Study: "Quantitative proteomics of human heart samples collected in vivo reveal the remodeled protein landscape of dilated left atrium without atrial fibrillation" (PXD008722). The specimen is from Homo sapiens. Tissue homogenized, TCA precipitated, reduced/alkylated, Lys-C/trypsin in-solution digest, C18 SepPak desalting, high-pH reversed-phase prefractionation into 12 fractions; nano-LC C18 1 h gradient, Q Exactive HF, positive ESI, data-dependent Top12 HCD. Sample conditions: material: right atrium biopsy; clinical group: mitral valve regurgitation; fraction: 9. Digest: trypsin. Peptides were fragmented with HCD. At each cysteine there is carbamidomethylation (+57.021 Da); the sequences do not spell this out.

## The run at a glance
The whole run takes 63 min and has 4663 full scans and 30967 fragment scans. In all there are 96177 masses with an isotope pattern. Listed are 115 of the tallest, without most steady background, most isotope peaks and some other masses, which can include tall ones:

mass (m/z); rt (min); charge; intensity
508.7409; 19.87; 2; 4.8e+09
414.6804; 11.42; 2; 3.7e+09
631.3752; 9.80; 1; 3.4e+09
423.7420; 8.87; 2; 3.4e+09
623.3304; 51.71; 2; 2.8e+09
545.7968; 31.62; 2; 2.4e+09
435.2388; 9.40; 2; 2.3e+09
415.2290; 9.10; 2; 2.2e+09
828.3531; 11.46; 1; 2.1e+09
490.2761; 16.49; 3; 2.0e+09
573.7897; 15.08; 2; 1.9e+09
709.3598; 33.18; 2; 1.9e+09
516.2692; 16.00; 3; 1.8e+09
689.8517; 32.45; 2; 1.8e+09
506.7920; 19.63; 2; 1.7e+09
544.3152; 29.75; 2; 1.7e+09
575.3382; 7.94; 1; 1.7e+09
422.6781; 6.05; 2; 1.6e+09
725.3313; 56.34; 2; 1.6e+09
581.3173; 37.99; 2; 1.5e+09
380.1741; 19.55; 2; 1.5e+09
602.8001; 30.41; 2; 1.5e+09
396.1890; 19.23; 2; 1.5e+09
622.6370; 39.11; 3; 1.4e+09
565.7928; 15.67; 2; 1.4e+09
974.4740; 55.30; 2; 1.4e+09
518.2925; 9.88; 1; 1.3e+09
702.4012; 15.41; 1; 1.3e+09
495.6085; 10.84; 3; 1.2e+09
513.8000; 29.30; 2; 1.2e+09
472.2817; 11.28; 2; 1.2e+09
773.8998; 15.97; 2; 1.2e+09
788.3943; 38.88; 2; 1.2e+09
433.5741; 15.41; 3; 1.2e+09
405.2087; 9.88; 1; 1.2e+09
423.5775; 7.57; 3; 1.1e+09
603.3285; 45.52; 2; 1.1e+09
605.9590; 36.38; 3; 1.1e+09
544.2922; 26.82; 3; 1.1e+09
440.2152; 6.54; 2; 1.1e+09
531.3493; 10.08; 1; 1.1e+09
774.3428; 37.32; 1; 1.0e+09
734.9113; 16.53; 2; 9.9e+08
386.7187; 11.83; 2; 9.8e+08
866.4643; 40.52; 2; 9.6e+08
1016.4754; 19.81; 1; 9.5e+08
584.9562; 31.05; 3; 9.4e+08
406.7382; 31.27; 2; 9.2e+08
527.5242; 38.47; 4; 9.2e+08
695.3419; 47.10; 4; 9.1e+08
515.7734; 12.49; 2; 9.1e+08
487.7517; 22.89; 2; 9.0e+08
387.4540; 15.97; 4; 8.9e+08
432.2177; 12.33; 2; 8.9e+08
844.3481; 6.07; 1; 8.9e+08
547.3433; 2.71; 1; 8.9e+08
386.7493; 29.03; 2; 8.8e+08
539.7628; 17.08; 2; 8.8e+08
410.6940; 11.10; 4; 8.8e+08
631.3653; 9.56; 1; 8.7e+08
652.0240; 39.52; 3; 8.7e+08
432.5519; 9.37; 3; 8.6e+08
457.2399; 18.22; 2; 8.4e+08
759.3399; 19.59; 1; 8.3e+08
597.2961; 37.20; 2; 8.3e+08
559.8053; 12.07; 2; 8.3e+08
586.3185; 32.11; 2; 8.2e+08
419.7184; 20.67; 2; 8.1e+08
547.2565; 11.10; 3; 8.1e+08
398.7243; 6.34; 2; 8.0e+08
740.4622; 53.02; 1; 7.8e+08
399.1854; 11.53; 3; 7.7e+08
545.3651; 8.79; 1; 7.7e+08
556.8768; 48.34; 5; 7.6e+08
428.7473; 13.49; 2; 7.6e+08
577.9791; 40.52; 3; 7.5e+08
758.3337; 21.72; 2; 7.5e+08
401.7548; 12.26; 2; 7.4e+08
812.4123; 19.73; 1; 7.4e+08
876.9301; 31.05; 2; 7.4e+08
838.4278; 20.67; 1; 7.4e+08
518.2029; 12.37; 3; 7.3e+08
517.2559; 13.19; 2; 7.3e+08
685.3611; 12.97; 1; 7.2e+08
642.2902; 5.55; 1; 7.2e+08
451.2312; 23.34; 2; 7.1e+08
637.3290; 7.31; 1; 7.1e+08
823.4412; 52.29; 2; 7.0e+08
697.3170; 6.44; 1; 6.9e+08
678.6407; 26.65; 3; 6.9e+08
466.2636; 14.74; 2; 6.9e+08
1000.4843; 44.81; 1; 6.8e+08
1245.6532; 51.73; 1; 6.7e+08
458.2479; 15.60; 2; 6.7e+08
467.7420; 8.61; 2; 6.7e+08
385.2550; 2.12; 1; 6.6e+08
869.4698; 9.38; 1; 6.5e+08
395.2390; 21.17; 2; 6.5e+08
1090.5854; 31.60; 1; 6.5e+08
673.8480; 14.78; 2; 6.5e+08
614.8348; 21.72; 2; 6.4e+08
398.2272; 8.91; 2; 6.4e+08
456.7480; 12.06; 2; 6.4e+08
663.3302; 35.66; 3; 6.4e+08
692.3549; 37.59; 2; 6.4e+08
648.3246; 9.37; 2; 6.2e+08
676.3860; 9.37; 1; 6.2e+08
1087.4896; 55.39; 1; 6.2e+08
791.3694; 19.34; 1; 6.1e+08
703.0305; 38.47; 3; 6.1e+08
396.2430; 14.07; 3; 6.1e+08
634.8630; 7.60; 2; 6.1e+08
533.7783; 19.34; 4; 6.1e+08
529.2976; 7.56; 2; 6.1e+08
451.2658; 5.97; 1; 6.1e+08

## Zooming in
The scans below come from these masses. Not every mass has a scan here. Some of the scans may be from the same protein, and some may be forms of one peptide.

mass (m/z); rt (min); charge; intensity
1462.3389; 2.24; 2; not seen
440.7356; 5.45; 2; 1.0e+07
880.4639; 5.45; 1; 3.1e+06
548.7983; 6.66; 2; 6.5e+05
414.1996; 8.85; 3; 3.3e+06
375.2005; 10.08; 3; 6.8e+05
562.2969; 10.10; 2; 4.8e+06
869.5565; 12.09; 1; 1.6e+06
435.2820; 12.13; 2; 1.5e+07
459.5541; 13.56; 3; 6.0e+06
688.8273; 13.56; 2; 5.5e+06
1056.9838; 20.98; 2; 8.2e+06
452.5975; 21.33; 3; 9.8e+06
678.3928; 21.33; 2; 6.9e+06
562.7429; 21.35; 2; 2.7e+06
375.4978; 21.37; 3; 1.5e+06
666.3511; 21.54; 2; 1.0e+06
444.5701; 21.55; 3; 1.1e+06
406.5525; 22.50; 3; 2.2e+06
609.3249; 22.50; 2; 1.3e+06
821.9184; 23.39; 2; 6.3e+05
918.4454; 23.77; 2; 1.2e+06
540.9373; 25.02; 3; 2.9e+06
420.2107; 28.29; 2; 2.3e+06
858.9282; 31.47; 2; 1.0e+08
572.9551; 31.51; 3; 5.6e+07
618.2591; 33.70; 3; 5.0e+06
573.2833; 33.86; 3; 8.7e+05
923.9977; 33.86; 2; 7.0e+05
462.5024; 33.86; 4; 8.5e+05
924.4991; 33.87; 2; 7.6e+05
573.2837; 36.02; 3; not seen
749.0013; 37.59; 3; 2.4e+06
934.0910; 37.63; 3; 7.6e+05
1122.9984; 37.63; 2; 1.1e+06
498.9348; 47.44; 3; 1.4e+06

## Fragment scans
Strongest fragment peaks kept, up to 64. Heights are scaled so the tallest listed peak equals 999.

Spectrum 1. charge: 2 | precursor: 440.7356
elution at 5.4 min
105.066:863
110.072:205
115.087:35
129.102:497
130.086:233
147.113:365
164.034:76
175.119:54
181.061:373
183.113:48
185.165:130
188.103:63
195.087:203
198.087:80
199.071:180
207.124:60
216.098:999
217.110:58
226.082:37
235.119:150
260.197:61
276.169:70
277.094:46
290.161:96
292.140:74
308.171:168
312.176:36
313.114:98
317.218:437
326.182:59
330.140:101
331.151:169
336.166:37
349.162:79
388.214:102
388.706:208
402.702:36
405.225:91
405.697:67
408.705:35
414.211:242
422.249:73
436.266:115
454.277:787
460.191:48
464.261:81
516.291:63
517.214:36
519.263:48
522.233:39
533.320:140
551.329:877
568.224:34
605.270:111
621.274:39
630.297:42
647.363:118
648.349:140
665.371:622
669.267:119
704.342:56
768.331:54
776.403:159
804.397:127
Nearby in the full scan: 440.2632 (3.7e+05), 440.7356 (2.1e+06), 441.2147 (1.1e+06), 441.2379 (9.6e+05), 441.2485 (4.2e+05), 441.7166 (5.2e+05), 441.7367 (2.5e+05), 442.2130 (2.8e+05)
Peak identities: {"y1+ +K": 147.113, "y2+ +L": 260.197, "y3+ +G": 317.218, "y4+ +H": 454.277, "y5+ +P": 551.329, "y5++": 276.169, "y6+ +N": 665.371, "b2+ +SQ": 216.098, "b3+ +N": 330.140, "b6+ +PHG": 621.274, "y1-H2O+": 129.102, "y1-NH3+": 130.086, "y4-H2O+": 436.266, "y6-NH3+": 648.349, "y7-NH3+": 776.403, "y7-NH3++": 388.706, "b2-H2O+": 198.087, "b2-NH3+": 199.071, "b3-NH3+": 313.114, "a2+": 188.103, "int HG": 195.087, "int PH-CO": 207.124, "int PH": 235.119, "int PHG": 292.140, "int HGL": 308.171, "int NPH": 349.162, "int PHGL": 405.225, "imm. H": 110.072}
Match: SQNPHGLK
Probability correct: 0.99

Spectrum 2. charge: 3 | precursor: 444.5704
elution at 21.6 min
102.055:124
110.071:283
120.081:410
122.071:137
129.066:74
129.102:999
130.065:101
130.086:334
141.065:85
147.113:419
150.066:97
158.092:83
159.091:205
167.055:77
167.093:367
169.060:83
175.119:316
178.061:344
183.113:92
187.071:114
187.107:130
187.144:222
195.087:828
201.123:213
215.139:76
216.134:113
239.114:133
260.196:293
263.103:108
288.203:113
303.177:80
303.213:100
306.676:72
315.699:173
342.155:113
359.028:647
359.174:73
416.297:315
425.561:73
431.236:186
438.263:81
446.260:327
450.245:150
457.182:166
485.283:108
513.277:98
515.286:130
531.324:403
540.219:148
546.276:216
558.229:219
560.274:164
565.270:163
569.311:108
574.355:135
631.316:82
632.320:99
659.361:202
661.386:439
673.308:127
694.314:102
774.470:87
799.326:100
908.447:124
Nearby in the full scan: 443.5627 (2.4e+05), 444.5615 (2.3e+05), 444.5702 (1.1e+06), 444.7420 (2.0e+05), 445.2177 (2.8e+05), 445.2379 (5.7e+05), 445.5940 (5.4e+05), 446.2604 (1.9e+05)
Peak identities: {"y1+ +K": 147.113, "y2+ +L": 260.196, "y4+ +GE": 446.260, "y5+ +K": 574.355, "y6+ +S": 661.386, "y7+ +L": 774.470, "y8++ +T": 438.263, "y10++ +FD": 569.311, "y11+++ +H": 425.561, "b2+ +GH": 195.087, "b3+ +F": 342.155, "b4+ +D": 457.182, "b5+ +T": 558.229, "y1-H2O+": 129.102, "y1-NH3+": 130.086, "b5-H2O+": 540.219, "a2+": 167.093, "imm. E": 102.055, "imm. H": 110.071, "imm. F": 120.081}
Match: GHFDTLSKGELK
Probability correct: 0.99
Probably co-isolated: GQTHTLEDFQR/3 at m/z 444.55, with y1+ 175.119, y2+ 303.177, y3+ 450.245, y4+ 565.270, y5+ 694.314, y7+ 908.447

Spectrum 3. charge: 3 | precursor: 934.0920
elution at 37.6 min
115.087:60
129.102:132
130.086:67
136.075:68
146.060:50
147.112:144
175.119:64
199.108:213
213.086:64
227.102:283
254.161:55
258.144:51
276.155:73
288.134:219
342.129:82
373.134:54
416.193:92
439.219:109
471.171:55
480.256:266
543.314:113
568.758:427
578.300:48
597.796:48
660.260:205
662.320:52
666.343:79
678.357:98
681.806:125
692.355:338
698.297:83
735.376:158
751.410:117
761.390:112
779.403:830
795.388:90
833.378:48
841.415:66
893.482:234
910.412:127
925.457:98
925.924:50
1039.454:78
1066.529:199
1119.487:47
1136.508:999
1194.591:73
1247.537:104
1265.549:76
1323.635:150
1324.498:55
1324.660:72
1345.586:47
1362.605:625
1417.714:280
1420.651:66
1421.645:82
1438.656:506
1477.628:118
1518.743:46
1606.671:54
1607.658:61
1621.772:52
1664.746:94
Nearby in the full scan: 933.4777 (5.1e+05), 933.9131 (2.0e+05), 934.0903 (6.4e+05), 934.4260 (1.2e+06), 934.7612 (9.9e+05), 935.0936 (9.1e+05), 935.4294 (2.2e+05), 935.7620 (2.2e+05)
Peak identities: {"y1+ +K": 147.112, "y2+ +E": 276.155, "y3+ +Y": 439.219, "y5+ +NL": 666.343, "y6+ +E": 795.388, "y7+ +D": 910.412, "y8+ +E": 1039.454, "y9+ +P": 1136.508, "y9++": 568.758, "y10+ +E": 1265.549, "y11+ +P": 1362.605, "y11++": 681.806, "y12+ +D": 1477.628, "y13+ +E": 1606.671, "b2+ +RP": 254.161, "b4+ +PE": 480.256, "b6+ +PT": 678.357, "b7+ +T": 779.403, "b9+ +PW[+3.9949]": 1066.529, "b10+ +Q": 1194.591, "b10++": 597.796, "b11+ +E": 1323.635, "b11++": 662.320, "b12+ +D": 1438.656, "b14+ +PE": 1664.746, "y1-H2O+": 129.102, "y1-NH3+": 130.086, "y2-H2O+": 258.144, "y9-NH3+": 1119.487, "y10-H2O+": 1247.537, "y11-NH3+": 1345.586, "b7-H2O+": 761.390, "b12-H2O+": 1420.651, "a7+": 751.410, "int PT": 199.108, "int DP": 213.086, "int PE": 227.102, "int PW[+3.9949]": 288.134, "int EDP": 342.129, "int QED": 373.134, "int PW[+3.9949]Q": 416.193, "int EDPE": 471.171, "int PW[+3.9949]QED": 660.260, "int PEDENL": 698.297, "imm. Y": 136.075, "b12-H2O+ isotope": 1421.645}
Match: RPPEPTTPW[+3.9949]QEDPEPEDENLYEK
Probability correct: 0.90

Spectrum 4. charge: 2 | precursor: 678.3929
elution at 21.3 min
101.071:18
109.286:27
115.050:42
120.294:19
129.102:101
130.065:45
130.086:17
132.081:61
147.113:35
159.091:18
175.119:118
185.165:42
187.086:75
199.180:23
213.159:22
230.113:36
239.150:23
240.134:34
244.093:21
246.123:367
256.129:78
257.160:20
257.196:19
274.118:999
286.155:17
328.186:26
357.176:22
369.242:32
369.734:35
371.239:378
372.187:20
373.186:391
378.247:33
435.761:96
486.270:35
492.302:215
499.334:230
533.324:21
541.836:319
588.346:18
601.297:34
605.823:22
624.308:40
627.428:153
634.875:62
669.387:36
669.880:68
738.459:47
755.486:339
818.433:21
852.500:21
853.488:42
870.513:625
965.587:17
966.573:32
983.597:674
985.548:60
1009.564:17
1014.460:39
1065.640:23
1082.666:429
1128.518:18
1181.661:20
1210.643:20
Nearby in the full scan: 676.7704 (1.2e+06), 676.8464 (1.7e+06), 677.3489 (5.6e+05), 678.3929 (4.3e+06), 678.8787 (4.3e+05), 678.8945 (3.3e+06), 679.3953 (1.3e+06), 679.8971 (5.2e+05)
Peak identities: {"y1+ +R": 175.119, "y3+ +PV": 371.239, "y4+ +K": 499.334, "y5+ +K": 627.428, "y6+ +Q": 755.486, "y6++": 378.247, "y7+ +D": 870.513, "y7++": 435.761, "y8+ +I": 983.597, "y8++": 492.302, "y9+ +V": 1082.666, "y9++": 541.836, "y10++ +W": 634.875, "b2+ +SW": 274.118, "b3+ +V": 373.186, "b4+ +I": 486.270, "b5+ +D": 601.297, "b8+ +QKK": 985.548, "b10+ +PV": 1181.661, "y2-NH3+": 257.160, "y6-NH3+": 738.459, "y6-NH3++": 369.734, "y7-H2O+": 852.500, "y7-NH3+": 853.488, "y8-H2O+": 965.587, "y8-NH3+": 966.573, "y9-NH3+": 1065.640, "y9-NH3++": 533.324, "a2+": 246.123, "p-H2O++": 669.387, "p-NH3++": 669.880, "int VI-CO": 185.165, "int VI": 213.159, "int DQ": 244.093, "int KK": 257.196, "int WV": 286.155, "int VID": 328.186, "int IDQ": 357.176, "int DQK": 372.187, "imm. Q": 101.071, "imm. W": 159.091}
Match: SWVIDQKKPVR
Probability correct: 0.99

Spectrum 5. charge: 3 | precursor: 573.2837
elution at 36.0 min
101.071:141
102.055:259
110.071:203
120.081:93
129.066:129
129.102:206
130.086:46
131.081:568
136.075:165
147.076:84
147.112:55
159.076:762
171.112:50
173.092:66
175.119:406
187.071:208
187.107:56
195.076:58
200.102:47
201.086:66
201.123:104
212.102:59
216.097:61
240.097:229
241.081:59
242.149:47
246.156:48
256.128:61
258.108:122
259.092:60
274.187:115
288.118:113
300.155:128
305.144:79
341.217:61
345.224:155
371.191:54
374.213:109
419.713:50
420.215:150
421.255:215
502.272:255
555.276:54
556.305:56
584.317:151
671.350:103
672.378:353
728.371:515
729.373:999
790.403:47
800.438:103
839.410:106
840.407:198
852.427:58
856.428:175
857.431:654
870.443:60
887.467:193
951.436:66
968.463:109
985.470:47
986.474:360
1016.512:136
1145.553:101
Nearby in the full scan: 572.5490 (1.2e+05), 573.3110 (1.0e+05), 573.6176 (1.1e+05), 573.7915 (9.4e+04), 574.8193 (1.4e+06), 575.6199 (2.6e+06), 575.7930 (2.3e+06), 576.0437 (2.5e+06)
Peak identities: {"y1+ +R": 175.119, "y2+ +A": 246.156, "y3+ +Q": 374.213, "y4+ +Q": 502.272, "y6+ +VA": 672.378, "y7+ +Q": 800.438, "y8+ +S": 887.467, "y9+ +E": 1016.512, "b2+ +DA": 187.071, "b3+ +L": 300.155, "y8-NH3+": 870.443, "b6-H2O+": 555.276, "a2+": 159.076, "imm. Q": 101.071, "imm. E": 102.055}
Match: DALSSVQ[+0.9840]ESQVAQQAR
Probability correct: 0.98

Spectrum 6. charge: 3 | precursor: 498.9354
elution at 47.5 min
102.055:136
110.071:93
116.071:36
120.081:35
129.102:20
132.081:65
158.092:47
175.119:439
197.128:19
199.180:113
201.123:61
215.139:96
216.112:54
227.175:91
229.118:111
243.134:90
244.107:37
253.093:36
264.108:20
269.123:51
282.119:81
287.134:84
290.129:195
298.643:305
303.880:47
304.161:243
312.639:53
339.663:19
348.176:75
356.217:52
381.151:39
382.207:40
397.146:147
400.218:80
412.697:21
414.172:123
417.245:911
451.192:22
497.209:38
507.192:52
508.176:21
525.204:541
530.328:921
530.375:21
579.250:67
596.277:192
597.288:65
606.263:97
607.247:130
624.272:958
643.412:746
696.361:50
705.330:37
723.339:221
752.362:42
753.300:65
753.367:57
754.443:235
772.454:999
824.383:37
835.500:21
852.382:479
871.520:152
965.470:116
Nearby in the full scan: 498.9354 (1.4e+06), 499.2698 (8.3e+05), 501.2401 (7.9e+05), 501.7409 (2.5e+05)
Peak identities: {"y1+ +R": 175.119, "y2+ +E": 304.161, "y3+ +L": 417.245, "y4+ +L": 530.328, "y5+ +L": 643.412, "y6+ +E": 772.454, "y7+ +V": 871.520, "b3+ +SGH": 282.119, "b4+ +D": 397.146, "b5+ +Q": 525.204, "b6+ +V": 624.272, "b6++": 312.639, "b7+ +V": 723.339, "b8+ +E": 852.382, "b9+ +L": 965.470, "y1-NH3+": 158.092, "y2-NH3+": 287.134, "y3-NH3+": 400.218, "y6-H2O+": 754.443, "b3-H2O+": 264.108, "b5-H2O+": 507.192, "b5-NH3+": 508.176, "b6-H2O+": 606.263, "b6-NH3+": 607.247, "b7-H2O+": 705.330, "a5+": 497.209, "a6+": 596.277, "a8+": 824.383, "int LL-CO": 199.180, "int VE-CO": 201.123, "int EL-CO": 215.139, "int LL": 227.175, "int VE": 229.118, "int EL": 243.134, "int HD": 253.093, "int ELL": 356.217, "int HDQ": 381.151, "imm. E": 102.055, "imm. H": 110.071}
Match: SGHDQVVELLLER
Probability correct: 0.99

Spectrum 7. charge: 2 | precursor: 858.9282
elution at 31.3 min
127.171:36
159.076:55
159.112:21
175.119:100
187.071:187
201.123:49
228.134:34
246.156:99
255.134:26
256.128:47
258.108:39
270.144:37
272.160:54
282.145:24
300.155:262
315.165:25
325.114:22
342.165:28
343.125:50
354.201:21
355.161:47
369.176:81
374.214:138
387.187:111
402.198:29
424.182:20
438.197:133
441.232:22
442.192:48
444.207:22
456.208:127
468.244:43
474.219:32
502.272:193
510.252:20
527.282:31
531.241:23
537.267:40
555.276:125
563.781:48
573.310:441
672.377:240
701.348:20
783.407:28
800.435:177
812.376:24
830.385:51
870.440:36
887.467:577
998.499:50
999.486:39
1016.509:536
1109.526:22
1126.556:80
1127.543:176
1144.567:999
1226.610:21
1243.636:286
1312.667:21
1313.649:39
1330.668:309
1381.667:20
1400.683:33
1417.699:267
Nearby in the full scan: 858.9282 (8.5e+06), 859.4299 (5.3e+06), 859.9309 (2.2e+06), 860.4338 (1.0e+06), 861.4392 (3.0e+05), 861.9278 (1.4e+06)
Compared with scan 5, the neutral mass is about 0.99 Da lighter. Recurring here: scan 5's y1+, y2+, y3+, y4+, y6+, y7+, y8+ and y9+.
Peak identities: {"y1+ +R": 175.119, "y2+ +A": 246.156, "y3+ +Q": 374.214, "y4+ +Q": 502.272, "y5+ +A": 573.310, "y6+ +V": 672.377, "y7+ +Q": 800.435, "y8+ +S": 887.467, "y9+ +E": 1016.509, "y11+ +VQ": 1243.636, "y12+ +S": 1330.668, "y13+ +S": 1417.699, "b2+ +DA": 187.071, "b3+ +L": 300.155, "b4+ +S": 387.187, "b5+ +S": 474.219, "b7+ +VQ": 701.348, "b8+ +E": 830.385, "y7-NH3+": 783.407, "y8-NH3+": 870.440, "y9-H2O+": 998.499, "y9-NH3+": 999.486, "y10-H2O++": 563.781, "y11-NH3+": 1226.610, "y12-H2O+": 1312.667, "y12-NH3+": 1313.649, "y13-NH3+": 1400.683, "b3-H2O+": 282.145, "b4-H2O+": 369.176, "b5-H2O+": 456.208, "b6-H2O+": 555.276, "b8-H2O+": 812.376, "a2+": 159.076, "a3+": 272.160, "int LS": 201.123, "int VQ": 228.134, "int QE": 258.108, "int SVQ": 315.165, "int SSVQ": 402.198, "int SVQE": 444.207}
Match: DALSSVQESQVAQQAR
Probability correct: 0.99

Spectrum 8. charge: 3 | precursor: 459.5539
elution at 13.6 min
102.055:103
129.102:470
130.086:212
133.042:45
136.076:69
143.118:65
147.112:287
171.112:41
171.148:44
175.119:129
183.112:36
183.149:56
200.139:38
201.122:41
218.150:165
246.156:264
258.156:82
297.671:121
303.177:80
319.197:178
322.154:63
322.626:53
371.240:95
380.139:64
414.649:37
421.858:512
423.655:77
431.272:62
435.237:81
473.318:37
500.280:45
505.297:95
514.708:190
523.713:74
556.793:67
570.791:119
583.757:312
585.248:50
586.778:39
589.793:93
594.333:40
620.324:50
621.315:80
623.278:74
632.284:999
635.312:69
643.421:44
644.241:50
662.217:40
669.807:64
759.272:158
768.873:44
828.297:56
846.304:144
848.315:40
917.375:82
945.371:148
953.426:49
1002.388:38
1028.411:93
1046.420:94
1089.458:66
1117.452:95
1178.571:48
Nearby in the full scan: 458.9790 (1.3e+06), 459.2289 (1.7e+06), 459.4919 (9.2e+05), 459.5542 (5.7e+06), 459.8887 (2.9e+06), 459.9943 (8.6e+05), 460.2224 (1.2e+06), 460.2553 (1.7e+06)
Peak identities: {"y1+ +K": 147.112, "y2+ +A": 218.150, "y3+ +T": 319.197, "y5+ +SV": 505.297, "y6+ +D": 620.324, "y10++": 583.757, "y11++ +P": 632.284, "y11+++": 421.858, "y1-H2O+": 129.102, "y1-NH3+": 130.086, "y2-H2O+": 200.139, "y2-NH3+": 201.122, "y11-H2O++": 623.278, "a2+": 183.149, "int PCRDD": 644.241, "int PCRDDD": 759.272, "imm. C(cam)": 133.042}
Match: LPCRDDDSVTAK
Probability correct: 0.99

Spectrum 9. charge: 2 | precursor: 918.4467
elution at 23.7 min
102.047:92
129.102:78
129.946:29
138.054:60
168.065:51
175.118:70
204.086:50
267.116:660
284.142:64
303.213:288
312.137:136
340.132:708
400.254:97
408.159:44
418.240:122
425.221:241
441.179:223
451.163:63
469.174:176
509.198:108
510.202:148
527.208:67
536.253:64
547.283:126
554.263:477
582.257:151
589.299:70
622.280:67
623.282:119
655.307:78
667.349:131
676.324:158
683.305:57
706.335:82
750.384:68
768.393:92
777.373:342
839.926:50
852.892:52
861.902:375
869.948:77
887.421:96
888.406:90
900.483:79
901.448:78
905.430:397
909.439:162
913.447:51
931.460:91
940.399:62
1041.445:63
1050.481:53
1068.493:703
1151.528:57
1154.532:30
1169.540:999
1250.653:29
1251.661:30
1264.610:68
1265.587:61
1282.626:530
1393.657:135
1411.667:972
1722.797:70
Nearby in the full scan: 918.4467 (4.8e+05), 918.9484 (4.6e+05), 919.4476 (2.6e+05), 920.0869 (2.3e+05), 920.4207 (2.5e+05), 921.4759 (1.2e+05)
Peak identities: nothing assigned
Match: unidentified

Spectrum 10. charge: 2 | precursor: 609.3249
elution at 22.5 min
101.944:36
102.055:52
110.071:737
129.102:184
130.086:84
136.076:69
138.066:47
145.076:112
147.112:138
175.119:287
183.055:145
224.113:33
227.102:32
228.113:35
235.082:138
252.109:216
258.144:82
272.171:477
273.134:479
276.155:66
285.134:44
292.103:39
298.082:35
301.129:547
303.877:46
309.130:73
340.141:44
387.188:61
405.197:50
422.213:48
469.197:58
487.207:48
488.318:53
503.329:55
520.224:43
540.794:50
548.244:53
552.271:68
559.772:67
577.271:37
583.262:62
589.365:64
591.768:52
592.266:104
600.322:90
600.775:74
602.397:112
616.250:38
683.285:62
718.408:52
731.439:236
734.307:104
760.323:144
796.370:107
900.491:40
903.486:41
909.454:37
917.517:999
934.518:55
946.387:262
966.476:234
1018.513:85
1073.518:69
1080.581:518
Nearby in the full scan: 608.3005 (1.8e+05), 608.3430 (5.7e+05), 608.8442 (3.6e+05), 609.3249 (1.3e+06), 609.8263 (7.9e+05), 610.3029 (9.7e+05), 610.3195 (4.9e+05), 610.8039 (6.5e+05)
Peak identities: {"y1+ +R": 175.119, "y4+ +TVK": 503.329, "y5+ +V": 602.397, "y6+ +E": 731.439, "y7+ +W": 917.517, "y8+ +Y": 1080.581, "y8++": 540.794, "b2+ +HY": 301.129, "b3+ +W": 487.207, "b4+ +E": 616.250, "y7-NH3+": 900.491, "b3-H2O+": 469.197, "a2+": 273.134, "p-H2O++": 600.322, "imm. E": 102.055, "imm. H": 110.071, "imm. Y": 136.076}
Match: HYWEVTVKR
Probability correct: 0.99

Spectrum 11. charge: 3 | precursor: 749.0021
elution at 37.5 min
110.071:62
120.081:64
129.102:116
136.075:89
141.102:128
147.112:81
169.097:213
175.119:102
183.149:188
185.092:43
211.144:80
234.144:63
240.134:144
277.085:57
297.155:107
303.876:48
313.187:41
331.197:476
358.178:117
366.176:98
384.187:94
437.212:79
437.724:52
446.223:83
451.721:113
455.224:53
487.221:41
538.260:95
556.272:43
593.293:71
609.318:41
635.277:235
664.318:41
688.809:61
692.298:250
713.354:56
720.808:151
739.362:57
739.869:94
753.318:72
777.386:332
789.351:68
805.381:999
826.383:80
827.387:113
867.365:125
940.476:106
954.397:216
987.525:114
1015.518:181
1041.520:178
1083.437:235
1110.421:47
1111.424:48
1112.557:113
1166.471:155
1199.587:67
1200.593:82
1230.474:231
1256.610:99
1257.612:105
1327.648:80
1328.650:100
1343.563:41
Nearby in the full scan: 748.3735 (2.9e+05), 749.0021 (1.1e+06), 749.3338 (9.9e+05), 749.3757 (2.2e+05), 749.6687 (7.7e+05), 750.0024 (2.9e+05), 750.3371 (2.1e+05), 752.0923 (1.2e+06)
Peak identities: {"y1+ +K": 147.112, "y2+ +S": 234.144, "y3+ +P": 331.197, "y4+ +D": 446.223, "y5+ +F": 593.293, "y6+ +C": 753.318, "y7+ +N": 867.365, "y8+ +S": 954.397, "y9+ +E": 1083.437, "y10+ +M[+15.9949]": 1230.474, "y11+ +I": 1343.563, "y12++ +P": 720.808, "b5+": 635.277, "b6+ +G": 692.298, "b7+ +L": 805.381, "b8++ +P": 451.721, "b9+ +I": 1015.518, "y1-H2O+": 129.102, "y3-H2O+": 313.187, "y10-CH4SO+": 1166.471, "y12-CH4SO++": 688.809, "a7+": 777.386, "a9+": 987.525, "int LP-CO": 183.149, "int PS": 185.092, "int LP": 211.144, "int M[+15.9949]E": 277.085, "int PIM[+15.9949]": 358.178, "int PIM[+15.9949]E": 487.221, "imm. F": 120.081, "imm. Y": 136.075}
Match: YREAN[+0.9840]GLPIM[+15.9949]ESNCFDPSK
Probability correct: 0.95

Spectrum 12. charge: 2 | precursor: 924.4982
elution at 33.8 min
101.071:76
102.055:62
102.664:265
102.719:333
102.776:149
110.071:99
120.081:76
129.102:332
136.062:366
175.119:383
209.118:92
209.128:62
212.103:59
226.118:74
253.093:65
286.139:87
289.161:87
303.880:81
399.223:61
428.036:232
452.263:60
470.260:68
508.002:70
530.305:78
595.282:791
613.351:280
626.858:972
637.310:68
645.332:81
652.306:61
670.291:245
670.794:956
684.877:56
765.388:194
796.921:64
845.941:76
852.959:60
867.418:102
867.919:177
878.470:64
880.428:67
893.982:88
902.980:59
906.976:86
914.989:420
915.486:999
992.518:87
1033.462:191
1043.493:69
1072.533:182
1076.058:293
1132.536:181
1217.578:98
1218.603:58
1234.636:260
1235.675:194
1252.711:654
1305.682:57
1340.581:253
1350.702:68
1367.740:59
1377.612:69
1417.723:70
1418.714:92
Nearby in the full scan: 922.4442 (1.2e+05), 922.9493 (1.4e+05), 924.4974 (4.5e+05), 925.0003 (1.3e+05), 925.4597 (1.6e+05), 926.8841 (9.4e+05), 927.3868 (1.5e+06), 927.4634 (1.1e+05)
Peak identities: {"y1+ +R": 175.119, "y3+ +GG": 289.161, "y6+ +APR": 613.351, "y12+": 1252.711, "y12++": 626.858, "y13+ +D": 1367.740, "y16++ +LSH": 852.959, "b6+": 595.282, "b7+ +G": 652.306, "b8+ +I": 765.388, "b9+ +L": 878.470, "b10+ +N": 992.518, "b12+ +LE": 1234.636, "b13+ +A": 1305.682, "y12-NH3+": 1235.675, "y13-NH3+": 1350.702, "p-H2O++": 914.989, "p-NH3++": 915.486, "int HD": 253.093, "int DGI": 286.139, "int DGIL": 399.223, "int LNLE": 470.260, "imm. E": 102.055, "imm. H": 110.071}
Match: AALSHDGILNLEAPRGGR isolated at M+1
Probability correct: 0.99

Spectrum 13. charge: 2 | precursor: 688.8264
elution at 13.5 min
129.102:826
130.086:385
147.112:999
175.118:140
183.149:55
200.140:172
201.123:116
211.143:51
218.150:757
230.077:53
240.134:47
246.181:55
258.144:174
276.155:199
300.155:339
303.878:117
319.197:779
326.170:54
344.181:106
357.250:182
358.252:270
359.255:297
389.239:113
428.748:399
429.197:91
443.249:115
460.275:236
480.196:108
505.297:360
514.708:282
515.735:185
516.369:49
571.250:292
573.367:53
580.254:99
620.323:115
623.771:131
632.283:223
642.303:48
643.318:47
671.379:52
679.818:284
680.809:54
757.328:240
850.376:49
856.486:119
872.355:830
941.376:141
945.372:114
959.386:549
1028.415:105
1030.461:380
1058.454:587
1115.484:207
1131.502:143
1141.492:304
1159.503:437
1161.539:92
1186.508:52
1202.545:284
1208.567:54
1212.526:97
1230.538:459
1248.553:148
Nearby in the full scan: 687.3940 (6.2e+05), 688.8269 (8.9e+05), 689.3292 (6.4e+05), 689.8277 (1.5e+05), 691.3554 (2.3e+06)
The same neutral mass as scan 8, at another charge and at about the same time. Recurring here: that scan's y1+, y2+, y3+, y5+, y6+ and y11++.
Peak identities: {"y1+ +K": 147.112, "y2+ +A": 218.150, "y3+ +T": 319.197, "y5+ +SV": 505.297, "y6+ +D": 620.323, "y8+ +DD": 850.376, "y11++ +PCR": 632.283, "b2+ +LP": 211.143, "b5+ +CRD": 642.303, "b6+ +D": 757.328, "b7+ +D": 872.355, "b8+ +S": 959.386, "b8++": 480.196, "b9+ +V": 1058.454, "b10+ +T": 1159.503, "b10++": 580.254, "b11+ +A": 1230.538, "y1-H2O+": 129.102, "y1-NH3+": 130.086, "y2-H2O+": 200.140, "y2-NH3+": 201.123, "y11-NH3++": 623.771, "b8-H2O+": 941.376, "b10-H2O+": 1141.492, "b10-H2O++": 571.250, "b11-H2O+": 1212.526, "a2+": 183.149, "a9+": 1030.461, "a10+": 1131.502, "a11+": 1202.545, "p-H2O++": 679.818}
Match: LPCRDDDSVTAK
Probability correct: 0.99

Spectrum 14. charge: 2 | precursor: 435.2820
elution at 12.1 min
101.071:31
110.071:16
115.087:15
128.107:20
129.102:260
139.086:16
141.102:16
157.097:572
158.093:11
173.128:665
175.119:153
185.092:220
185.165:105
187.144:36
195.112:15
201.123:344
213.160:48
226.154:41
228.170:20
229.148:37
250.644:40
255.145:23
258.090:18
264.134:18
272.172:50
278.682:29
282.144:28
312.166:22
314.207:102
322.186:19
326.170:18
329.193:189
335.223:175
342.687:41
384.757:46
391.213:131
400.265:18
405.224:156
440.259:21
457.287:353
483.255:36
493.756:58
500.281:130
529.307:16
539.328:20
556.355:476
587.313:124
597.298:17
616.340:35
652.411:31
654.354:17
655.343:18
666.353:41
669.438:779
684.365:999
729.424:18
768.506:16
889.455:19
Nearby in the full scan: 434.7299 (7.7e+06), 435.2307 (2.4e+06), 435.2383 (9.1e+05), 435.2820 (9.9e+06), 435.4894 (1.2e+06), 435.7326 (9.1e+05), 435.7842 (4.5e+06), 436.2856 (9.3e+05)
Peak identities: {"y1+ +R": 175.119, "y2+ +P": 272.172, "y3+ +G": 329.193, "y4+ +K": 457.287, "y4++": 229.148, "y5+ +V": 556.355, "y5++": 278.682, "y6+ +I": 669.438, "y6++": 335.223, "y7+ +V": 768.506, "y7++": 384.757, "b2+ +TV": 201.123, "b3+ +I": 314.207, "y1-NH3+": 158.093, "y2-NH3+": 255.145, "y3-NH3+": 312.166, "y4-NH3+": 440.259, "y5-NH3+": 539.328, "y6-NH3+": 652.411, "a2+": 173.128, "int VI-CO": 185.165, "int VI": 213.160, "int VK": 228.170}
Match: TVIVKGPR
Probability correct: 0.99
Probably co-isolated: SPPSPVER/2 at m/z 434.73, with b2+ 185.092, b3+ 282.144, y4+ 500.281, y5+ 587.313, y6+ 684.365

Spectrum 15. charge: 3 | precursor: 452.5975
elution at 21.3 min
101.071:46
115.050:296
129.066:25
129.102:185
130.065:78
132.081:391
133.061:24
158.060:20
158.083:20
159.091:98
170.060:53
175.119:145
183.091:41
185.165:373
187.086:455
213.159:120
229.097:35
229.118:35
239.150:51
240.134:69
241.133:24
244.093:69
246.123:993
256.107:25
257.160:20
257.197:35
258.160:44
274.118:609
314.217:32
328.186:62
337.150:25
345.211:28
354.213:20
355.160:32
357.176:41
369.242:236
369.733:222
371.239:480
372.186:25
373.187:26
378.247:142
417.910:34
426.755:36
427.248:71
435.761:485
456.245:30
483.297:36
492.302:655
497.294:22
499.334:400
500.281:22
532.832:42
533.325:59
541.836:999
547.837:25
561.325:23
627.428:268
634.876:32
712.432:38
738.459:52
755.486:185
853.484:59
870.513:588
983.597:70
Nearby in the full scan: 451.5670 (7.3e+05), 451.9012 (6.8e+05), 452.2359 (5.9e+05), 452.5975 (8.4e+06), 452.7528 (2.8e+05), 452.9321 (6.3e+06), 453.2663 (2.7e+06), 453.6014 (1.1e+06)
Same neutral mass as scan 4, at another charge and at about the same time. The peaks in common include scan 4's y6+, y6++, y7+, y7++, y8+, y8++, y9++ and y10++.
Peak identities: {"y1+ +R": 175.119, "y3+ +PV": 371.239, "y4+ +K": 499.334, "y5+ +K": 627.428, "y5++": 314.217, "y6+ +Q": 755.486, "y6++": 378.247, "y7+ +D": 870.513, "y7++": 435.761, "y8+ +I": 983.597, "y8++": 492.302, "y9++ +V": 541.836, "y10++ +W": 634.876, "b2+ +SW": 274.118, "b3+ +V": 373.187, "y2-NH3+": 257.160, "y3-NH3+": 354.213, "y6-NH3+": 738.459, "y6-NH3++": 369.733, "y7-NH3+": 853.484, "y7-H2O++": 426.755, "y7-NH3++": 427.248, "y8-H2O++": 483.297, "y9-H2O++": 532.832, "y9-NH3++": 533.325, "b2-H2O+": 256.107, "a2+": 246.123, "int VI-CO": 185.165, "int VI": 213.159, "int ID": 229.118, "int DQ": 244.093, "int KK": 257.197, "int VID": 328.186, "int IDQ": 357.176, "int DQK": 372.186, "int VIDQ": 456.245, "int DQKK": 500.281, "imm. Q": 101.071, "imm. W": 159.091}
Match: SWVIDQKKPVR
Probability correct: 0.99

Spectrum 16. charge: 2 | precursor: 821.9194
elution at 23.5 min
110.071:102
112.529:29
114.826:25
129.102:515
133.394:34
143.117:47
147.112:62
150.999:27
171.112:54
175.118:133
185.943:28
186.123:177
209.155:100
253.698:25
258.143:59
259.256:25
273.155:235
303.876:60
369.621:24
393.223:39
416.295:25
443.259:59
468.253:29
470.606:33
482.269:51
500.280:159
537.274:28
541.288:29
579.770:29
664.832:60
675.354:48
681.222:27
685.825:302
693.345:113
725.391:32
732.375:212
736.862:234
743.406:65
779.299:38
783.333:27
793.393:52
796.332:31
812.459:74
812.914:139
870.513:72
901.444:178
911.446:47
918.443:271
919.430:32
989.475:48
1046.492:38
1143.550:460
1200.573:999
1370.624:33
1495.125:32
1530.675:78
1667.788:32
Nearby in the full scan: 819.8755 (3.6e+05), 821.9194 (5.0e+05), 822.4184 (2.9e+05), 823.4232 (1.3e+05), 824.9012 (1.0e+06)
Peak identities: {"y1+ +R": 175.118, "y3+ +FA": 393.223, "y7+": 675.354, "y8+ +G": 732.375, "y10+ +GE": 918.443, "y11+ +A": 989.475, "y12+ +G": 1046.492, "y13+ +P": 1143.550, "y14+ +G": 1200.573, "y15++ +K": 664.832, "y16++ +G": 693.345, "y17++ +S": 736.862, "b2+ +GI": 171.112, "b3+ +S": 258.143, "b5+ +GK": 443.259, "b6+ +G": 500.280, "b9+ +PGA": 725.391, "b11+ +GE": 911.446, "b6-H2O+": 482.269, "a2+": 143.117, "p-H2O++": 812.914, "int GK": 186.123, "int SGK": 273.155}
Match: GISGKGPGAGEGPGGAFAR
Probability correct: 0.99

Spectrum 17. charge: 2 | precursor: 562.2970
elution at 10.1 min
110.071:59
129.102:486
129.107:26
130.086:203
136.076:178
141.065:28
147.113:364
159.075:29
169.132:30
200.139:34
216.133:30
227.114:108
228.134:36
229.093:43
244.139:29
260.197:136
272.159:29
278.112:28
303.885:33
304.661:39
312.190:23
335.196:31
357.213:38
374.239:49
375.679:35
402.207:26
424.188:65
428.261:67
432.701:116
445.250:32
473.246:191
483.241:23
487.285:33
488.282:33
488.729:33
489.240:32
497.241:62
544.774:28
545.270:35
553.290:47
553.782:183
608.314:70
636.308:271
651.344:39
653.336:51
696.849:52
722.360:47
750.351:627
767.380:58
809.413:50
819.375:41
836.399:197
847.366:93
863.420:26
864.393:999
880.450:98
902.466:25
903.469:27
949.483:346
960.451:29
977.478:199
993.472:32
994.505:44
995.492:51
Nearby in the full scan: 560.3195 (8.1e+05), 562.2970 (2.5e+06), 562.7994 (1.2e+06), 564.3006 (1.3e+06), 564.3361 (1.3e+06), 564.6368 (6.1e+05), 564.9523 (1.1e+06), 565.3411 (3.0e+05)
Peak identities: {"y1+ +K": 147.113, "y2+ +L": 260.197, "y3+ +N": 374.239, "y4+ +N": 488.282, "y5+ +Y": 651.344, "y7+ +SA": 809.413, "y8+ +A": 880.450, "b2+ +SR": 244.139, "b4+ +AS": 402.207, "b5+ +A": 473.246, "b6+ +Y": 636.308, "b7+ +N": 750.351, "b7++": 375.679, "b8+ +N": 864.393, "b8++": 432.701, "b9+ +L": 977.478, "b9++": 489.240, "y1-H2O+": 129.102, "y1-NH3+": 130.086, "y3-NH3+": 357.213, "y8-NH3+": 863.420, "b2-NH3+": 227.114, "b8-NH3+": 847.366, "b8-NH3++": 424.188, "b9-NH3+": 960.451, "a5+": 445.250, "a6+": 608.314, "a7+": 722.360, "a8+": 836.399, "a9+": 949.483, "p-H2O++": 553.290, "p-NH3++": 553.782, "int AS-H2O": 141.065, "int AS": 159.075, "int NL-CO": 200.139, "int NL": 228.134, "int NN": 229.093, "int YN": 278.112, "imm. Y": 136.076}
Match: SRASAYNNLK
Probability correct: 0.99

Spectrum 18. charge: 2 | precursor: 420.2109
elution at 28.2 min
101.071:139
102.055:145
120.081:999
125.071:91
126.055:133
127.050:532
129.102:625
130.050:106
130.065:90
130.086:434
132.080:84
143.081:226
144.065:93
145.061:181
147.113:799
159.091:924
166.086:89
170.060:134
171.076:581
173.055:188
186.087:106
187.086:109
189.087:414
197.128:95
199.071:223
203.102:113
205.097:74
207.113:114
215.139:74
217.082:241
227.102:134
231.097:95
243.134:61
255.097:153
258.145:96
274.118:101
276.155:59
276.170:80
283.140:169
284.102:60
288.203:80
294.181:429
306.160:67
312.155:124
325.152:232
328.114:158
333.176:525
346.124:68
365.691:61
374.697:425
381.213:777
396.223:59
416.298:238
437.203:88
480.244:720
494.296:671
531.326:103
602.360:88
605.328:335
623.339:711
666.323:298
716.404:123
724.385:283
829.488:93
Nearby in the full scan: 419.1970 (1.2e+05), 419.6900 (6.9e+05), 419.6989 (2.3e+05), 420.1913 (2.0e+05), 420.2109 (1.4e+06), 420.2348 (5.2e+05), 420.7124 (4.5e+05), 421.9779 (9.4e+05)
Peak identities: {"y1+ +K": 147.113, "y2+ +F": 294.181, "y4+ +SL": 494.296, "y5+ +E": 623.339, "y6+ +T": 724.385, "b2+ +DT": 217.082, "b3+ +E": 346.124, "y1-H2O+": 129.102, "y1-NH3+": 130.086, "y2-H2O+": 276.170, "y5-H2O+": 605.328, "b2-H2O+": 199.071, "b3-H2O+": 328.114, "a2+": 189.087, "imm. E": 102.055, "imm. F": 120.081}
Match: DTESLFK
Probability correct: 0.80

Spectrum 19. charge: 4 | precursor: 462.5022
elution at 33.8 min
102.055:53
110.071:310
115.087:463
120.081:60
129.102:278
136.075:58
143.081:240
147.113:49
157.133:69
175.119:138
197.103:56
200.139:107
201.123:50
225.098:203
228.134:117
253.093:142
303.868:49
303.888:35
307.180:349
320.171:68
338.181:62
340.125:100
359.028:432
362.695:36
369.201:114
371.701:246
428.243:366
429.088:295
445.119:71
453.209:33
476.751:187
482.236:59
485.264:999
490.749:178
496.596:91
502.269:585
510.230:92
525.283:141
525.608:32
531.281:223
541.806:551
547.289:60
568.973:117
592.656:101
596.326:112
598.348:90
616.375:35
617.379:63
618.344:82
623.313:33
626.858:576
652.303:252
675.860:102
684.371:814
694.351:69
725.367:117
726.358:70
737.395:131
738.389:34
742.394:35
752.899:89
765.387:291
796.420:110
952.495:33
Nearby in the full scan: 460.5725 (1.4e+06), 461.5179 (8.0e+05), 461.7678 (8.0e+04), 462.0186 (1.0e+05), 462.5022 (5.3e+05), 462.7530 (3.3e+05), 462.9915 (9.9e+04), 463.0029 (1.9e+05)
Peak identities: {"y1+ +R": 175.119, "y6++": 307.180, "y7+ +E": 742.394, "y7++": 371.701, "y8++ +L": 428.243, "y9++ +N": 485.264, "y10++ +L": 541.806, "y11++ +I": 598.348, "y12++ +G": 626.858, "y13++ +D": 684.371, "y14++ +H": 752.899, "y14+++": 502.269, "y15++ +S": 796.420, "y15+++": 531.281, "y16+++ +L": 568.973, "y17+++ +A": 592.656, "b2+ +AA": 143.081, "b7+": 652.303, "b8+ +I": 765.387, "y5-NH3+": 525.283, "y6-NH3+": 596.326, "y7-NH3+": 725.367, "y7-H2O++": 362.695, "y9-NH3+": 952.495, "y9-NH3++": 476.751, "y12-NH3++": 618.344, "y13-NH3++": 675.860, "a2+": 115.087, "a8+": 737.395, "int SH-CO": 197.103, "int LN-CO": 200.139, "int LS": 201.123, "int SH": 225.098, "int LN": 228.134, "int HD": 253.093, "int LSH-H2O": 320.171, "int LSH": 338.181, "int SHD": 340.125, "int LSHD": 453.209, "imm. E": 102.055, "imm. H": 110.071}
Match: AALSHDGILNLEAPRGGR
Probability correct: 0.99

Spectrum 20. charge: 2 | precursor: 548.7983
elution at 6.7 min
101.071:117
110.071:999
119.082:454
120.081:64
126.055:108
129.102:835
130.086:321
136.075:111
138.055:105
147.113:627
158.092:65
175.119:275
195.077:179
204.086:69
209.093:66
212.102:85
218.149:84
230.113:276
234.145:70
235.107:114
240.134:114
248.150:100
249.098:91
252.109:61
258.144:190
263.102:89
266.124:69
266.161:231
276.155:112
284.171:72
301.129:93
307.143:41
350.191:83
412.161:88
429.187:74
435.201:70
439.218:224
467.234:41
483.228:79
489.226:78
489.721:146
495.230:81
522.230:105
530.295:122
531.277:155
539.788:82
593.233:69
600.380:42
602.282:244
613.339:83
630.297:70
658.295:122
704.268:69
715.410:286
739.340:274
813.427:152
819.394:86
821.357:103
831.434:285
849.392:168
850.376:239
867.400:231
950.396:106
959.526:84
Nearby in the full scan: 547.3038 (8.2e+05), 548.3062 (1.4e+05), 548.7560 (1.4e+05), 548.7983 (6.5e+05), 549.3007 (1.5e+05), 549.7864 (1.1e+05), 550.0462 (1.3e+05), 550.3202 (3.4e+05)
Peak identities: {"y1+ +K": 147.113, "y2+ +H": 284.171, "y7+": 831.434, "y8+ +K": 959.526, "b2+ +HK": 266.161, "b7+": 813.427, "y1-H2O+": 129.102, "y1-NH3+": 130.086, "b2-H2O+": 248.150, "b8-NH3++": 467.234, "p-H2O++": 539.788, "imm. H": 110.071, "imm. F": 120.081}
Match: HKTGLFEHK
Probability correct: 0.95
Probably co-isolated: TQQHYYEK/2 at m/z 548.76, with b2+ 230.113, y2+ 276.155, y3+ 439.218, b4+ 495.230, y4+ 602.282, b5+ 658.295, y5+ 739.340, b6+ 821.357, y6+ 867.400, b7+ 950.396

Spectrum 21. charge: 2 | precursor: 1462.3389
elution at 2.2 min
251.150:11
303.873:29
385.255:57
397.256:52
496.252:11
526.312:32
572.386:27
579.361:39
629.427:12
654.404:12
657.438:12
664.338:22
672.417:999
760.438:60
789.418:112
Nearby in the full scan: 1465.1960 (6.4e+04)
Peak identities: nothing assigned
Match: no peptide assigned

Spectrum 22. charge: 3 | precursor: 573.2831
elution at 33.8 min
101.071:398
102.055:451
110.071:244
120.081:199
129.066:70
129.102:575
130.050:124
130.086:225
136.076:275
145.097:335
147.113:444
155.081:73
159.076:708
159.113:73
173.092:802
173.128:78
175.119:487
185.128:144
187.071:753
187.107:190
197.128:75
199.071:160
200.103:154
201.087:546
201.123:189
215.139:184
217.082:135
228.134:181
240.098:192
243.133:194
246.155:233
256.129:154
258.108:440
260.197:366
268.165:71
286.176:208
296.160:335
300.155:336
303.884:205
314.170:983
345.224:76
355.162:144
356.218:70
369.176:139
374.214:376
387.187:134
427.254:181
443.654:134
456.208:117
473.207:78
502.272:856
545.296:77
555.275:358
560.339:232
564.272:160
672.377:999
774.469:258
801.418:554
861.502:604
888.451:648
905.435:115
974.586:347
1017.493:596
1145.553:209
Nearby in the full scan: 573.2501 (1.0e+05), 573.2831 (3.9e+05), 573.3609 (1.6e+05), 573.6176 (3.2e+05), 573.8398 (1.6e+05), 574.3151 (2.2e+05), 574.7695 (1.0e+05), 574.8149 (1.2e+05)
Same precursor as scan 5, but 2 min earlier. A modification may sit on another residue here, which would move the fragments between the two sites. Shared peaks include that scan's b2+, b3+, y1+, y2+, y3+, y4+ and y6+.
Peak identities: {"y1+ +R": 175.119, "y2+ +A": 246.155, "y3+ +Q": 374.214, "y4+ +Q": 502.272, "y6+ +VA": 672.377, "y7+ +Q[+0.9840]": 801.418, "y8+ +S": 888.451, "y9+ +E": 1017.493, "b2+ +DA": 187.071, "b3+ +L": 300.155, "b4+ +S": 387.187, "y10-H2O++": 564.272, "b4-H2O+": 369.176, "b5-H2O+": 456.208, "b6-H2O+": 555.275, "a2+": 159.076, "imm. Q": 101.071, "imm. E": 102.055}
Match: DALSSVQESQ[+0.9840]VAQQAR
Probability correct: 0.99

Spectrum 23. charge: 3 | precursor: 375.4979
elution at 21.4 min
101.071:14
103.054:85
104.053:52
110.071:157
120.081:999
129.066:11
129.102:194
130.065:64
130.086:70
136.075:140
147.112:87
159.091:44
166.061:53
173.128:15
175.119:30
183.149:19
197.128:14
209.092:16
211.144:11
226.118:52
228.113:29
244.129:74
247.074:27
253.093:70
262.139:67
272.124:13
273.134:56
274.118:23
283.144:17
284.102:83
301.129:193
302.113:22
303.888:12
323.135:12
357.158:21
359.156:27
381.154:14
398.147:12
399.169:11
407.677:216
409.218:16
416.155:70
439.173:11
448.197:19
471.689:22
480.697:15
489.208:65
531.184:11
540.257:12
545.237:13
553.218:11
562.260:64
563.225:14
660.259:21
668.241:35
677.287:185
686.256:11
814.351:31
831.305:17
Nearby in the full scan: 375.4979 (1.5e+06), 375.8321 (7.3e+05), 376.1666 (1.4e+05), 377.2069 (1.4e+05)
Peak identities: {"y1+ +K": 147.112, "y2+ +D": 262.139, "y4+ +WN": 562.260, "y5+ +D": 677.287, "y6+ +H": 814.351, "y6++": 407.677, "y7++ +Y": 489.208, "b3+ +FYH": 448.197, "b4+ +D": 563.225, "y1-H2O+": 129.102, "y1-NH3+": 130.086, "y2-H2O+": 244.129, "y3-NH3+": 359.156, "y4-NH3+": 545.237, "y5-NH3+": 660.259, "y7-NH3++": 480.697, "a2+": 283.144, "int HD": 253.093, "int YH-CO": 273.134, "int DW-CO": 274.118, "int YH": 301.129, "int DW": 302.113, "int YHD": 416.155, "int HDW": 439.173, "int DWND": 531.184, "int HDWN": 553.218, "imm. H": 110.071, "imm. F": 120.081, "imm. Y": 136.075, "imm. W": 159.091}
Match: FYHDWNDK
Probability correct: 0.99

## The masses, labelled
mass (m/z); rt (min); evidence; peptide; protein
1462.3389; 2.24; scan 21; unassigned; -
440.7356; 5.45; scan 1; SQNPHGLK; CUL1
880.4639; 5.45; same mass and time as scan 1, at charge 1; SQNPHGLK; CUL1
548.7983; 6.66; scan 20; HKTGLFEHK; ANK2
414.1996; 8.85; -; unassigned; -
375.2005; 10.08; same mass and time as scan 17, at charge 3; SRASAYNNLK; ATP6V1C1
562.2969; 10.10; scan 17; SRASAYNNLK; ATP6V1C1
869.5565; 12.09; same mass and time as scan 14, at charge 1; TVIVKGPR; RPL9
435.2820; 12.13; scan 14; TVIVKGPR; RPL9
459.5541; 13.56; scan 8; LPCRDDDSVTAK; GIT2
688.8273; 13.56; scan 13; LPCRDDDSVTAK; GIT2
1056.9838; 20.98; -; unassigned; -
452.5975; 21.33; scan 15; SWVIDQKKPVR; OLA1
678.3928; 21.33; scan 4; SWVIDQKKPVR; OLA1
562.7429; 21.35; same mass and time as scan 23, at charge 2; FYHDWNDK; OLA1
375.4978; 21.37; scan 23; FYHDWNDK; OLA1
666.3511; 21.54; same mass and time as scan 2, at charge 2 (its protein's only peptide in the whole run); GHFDTLSKGELK; S100A12 (rests on one peptide)
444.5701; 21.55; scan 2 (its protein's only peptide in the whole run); GHFDTLSKGELK; S100A12 (rests on one peptide)
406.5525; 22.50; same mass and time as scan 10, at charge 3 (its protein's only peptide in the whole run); HYWEVTVKR; SPRYD4 (rests on one peptide)
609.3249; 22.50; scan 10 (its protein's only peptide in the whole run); HYWEVTVKR; SPRYD4 (rests on one peptide)
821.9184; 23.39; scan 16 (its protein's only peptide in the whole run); GISGKGPGAGEGPGGAFAR; WASH2P (or a close relative) (rests on one peptide)
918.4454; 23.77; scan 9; unassigned; -
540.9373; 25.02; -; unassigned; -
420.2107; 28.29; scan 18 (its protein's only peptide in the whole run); DTESLFK (uncertain); IFFO1, if the peptide is right (rests on one peptide)
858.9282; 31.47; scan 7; DALSSVQESQVAQQAR; APOC3
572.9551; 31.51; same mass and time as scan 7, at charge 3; DALSSVQESQVAQQAR; APOC3
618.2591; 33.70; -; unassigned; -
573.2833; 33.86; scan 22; DALSSVQESQ[+0.9840]VAQQAR; APOC3
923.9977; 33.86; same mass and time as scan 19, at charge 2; AALSHDGILNLEAPRGGR; HSPB2
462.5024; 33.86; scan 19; AALSHDGILNLEAPRGGR; HSPB2
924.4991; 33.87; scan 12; AALSHDGILNLEAPRGGR isolated at M+1; HSPB2
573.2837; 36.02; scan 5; DALSSVQ[+0.9840]ESQVAQQAR; APOC3
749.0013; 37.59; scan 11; YREAN[+0.9840]GLPIM[+15.9949]ESNCFDPSK; NDUFB11
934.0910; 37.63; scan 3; RPPEPTTPW[+3.9949]QEDPEPEDENLYEK; NDUFB11
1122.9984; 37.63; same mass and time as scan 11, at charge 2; YREAN[+0.9840]GLPIM[+15.9949]ESNCFDPSK; NDUFB11
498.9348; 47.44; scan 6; SGHDQVVELLLER; ANK2

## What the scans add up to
- Scans 3 and 11: 2 peptides of NADH dehydrogenase [ubiquinone] 1 beta subcomplex subunit 11, mitochondrial (NDUFB11, Q9NX14). These scans cover residues 47-69 and 128-146 of its 153 residues.
- Scans 4, 15 and 23: 2 peptides of Obg-like ATPase 1 (OLA1, Q9NTK5). These scans cover residues 191-209 of its 396 residues.
- Scans 6 and 20: 2 peptides of Ankyrin-2 (ANK2, Q01484). These scans cover residues 309-321 and 2006-2014 of its 3957 residues.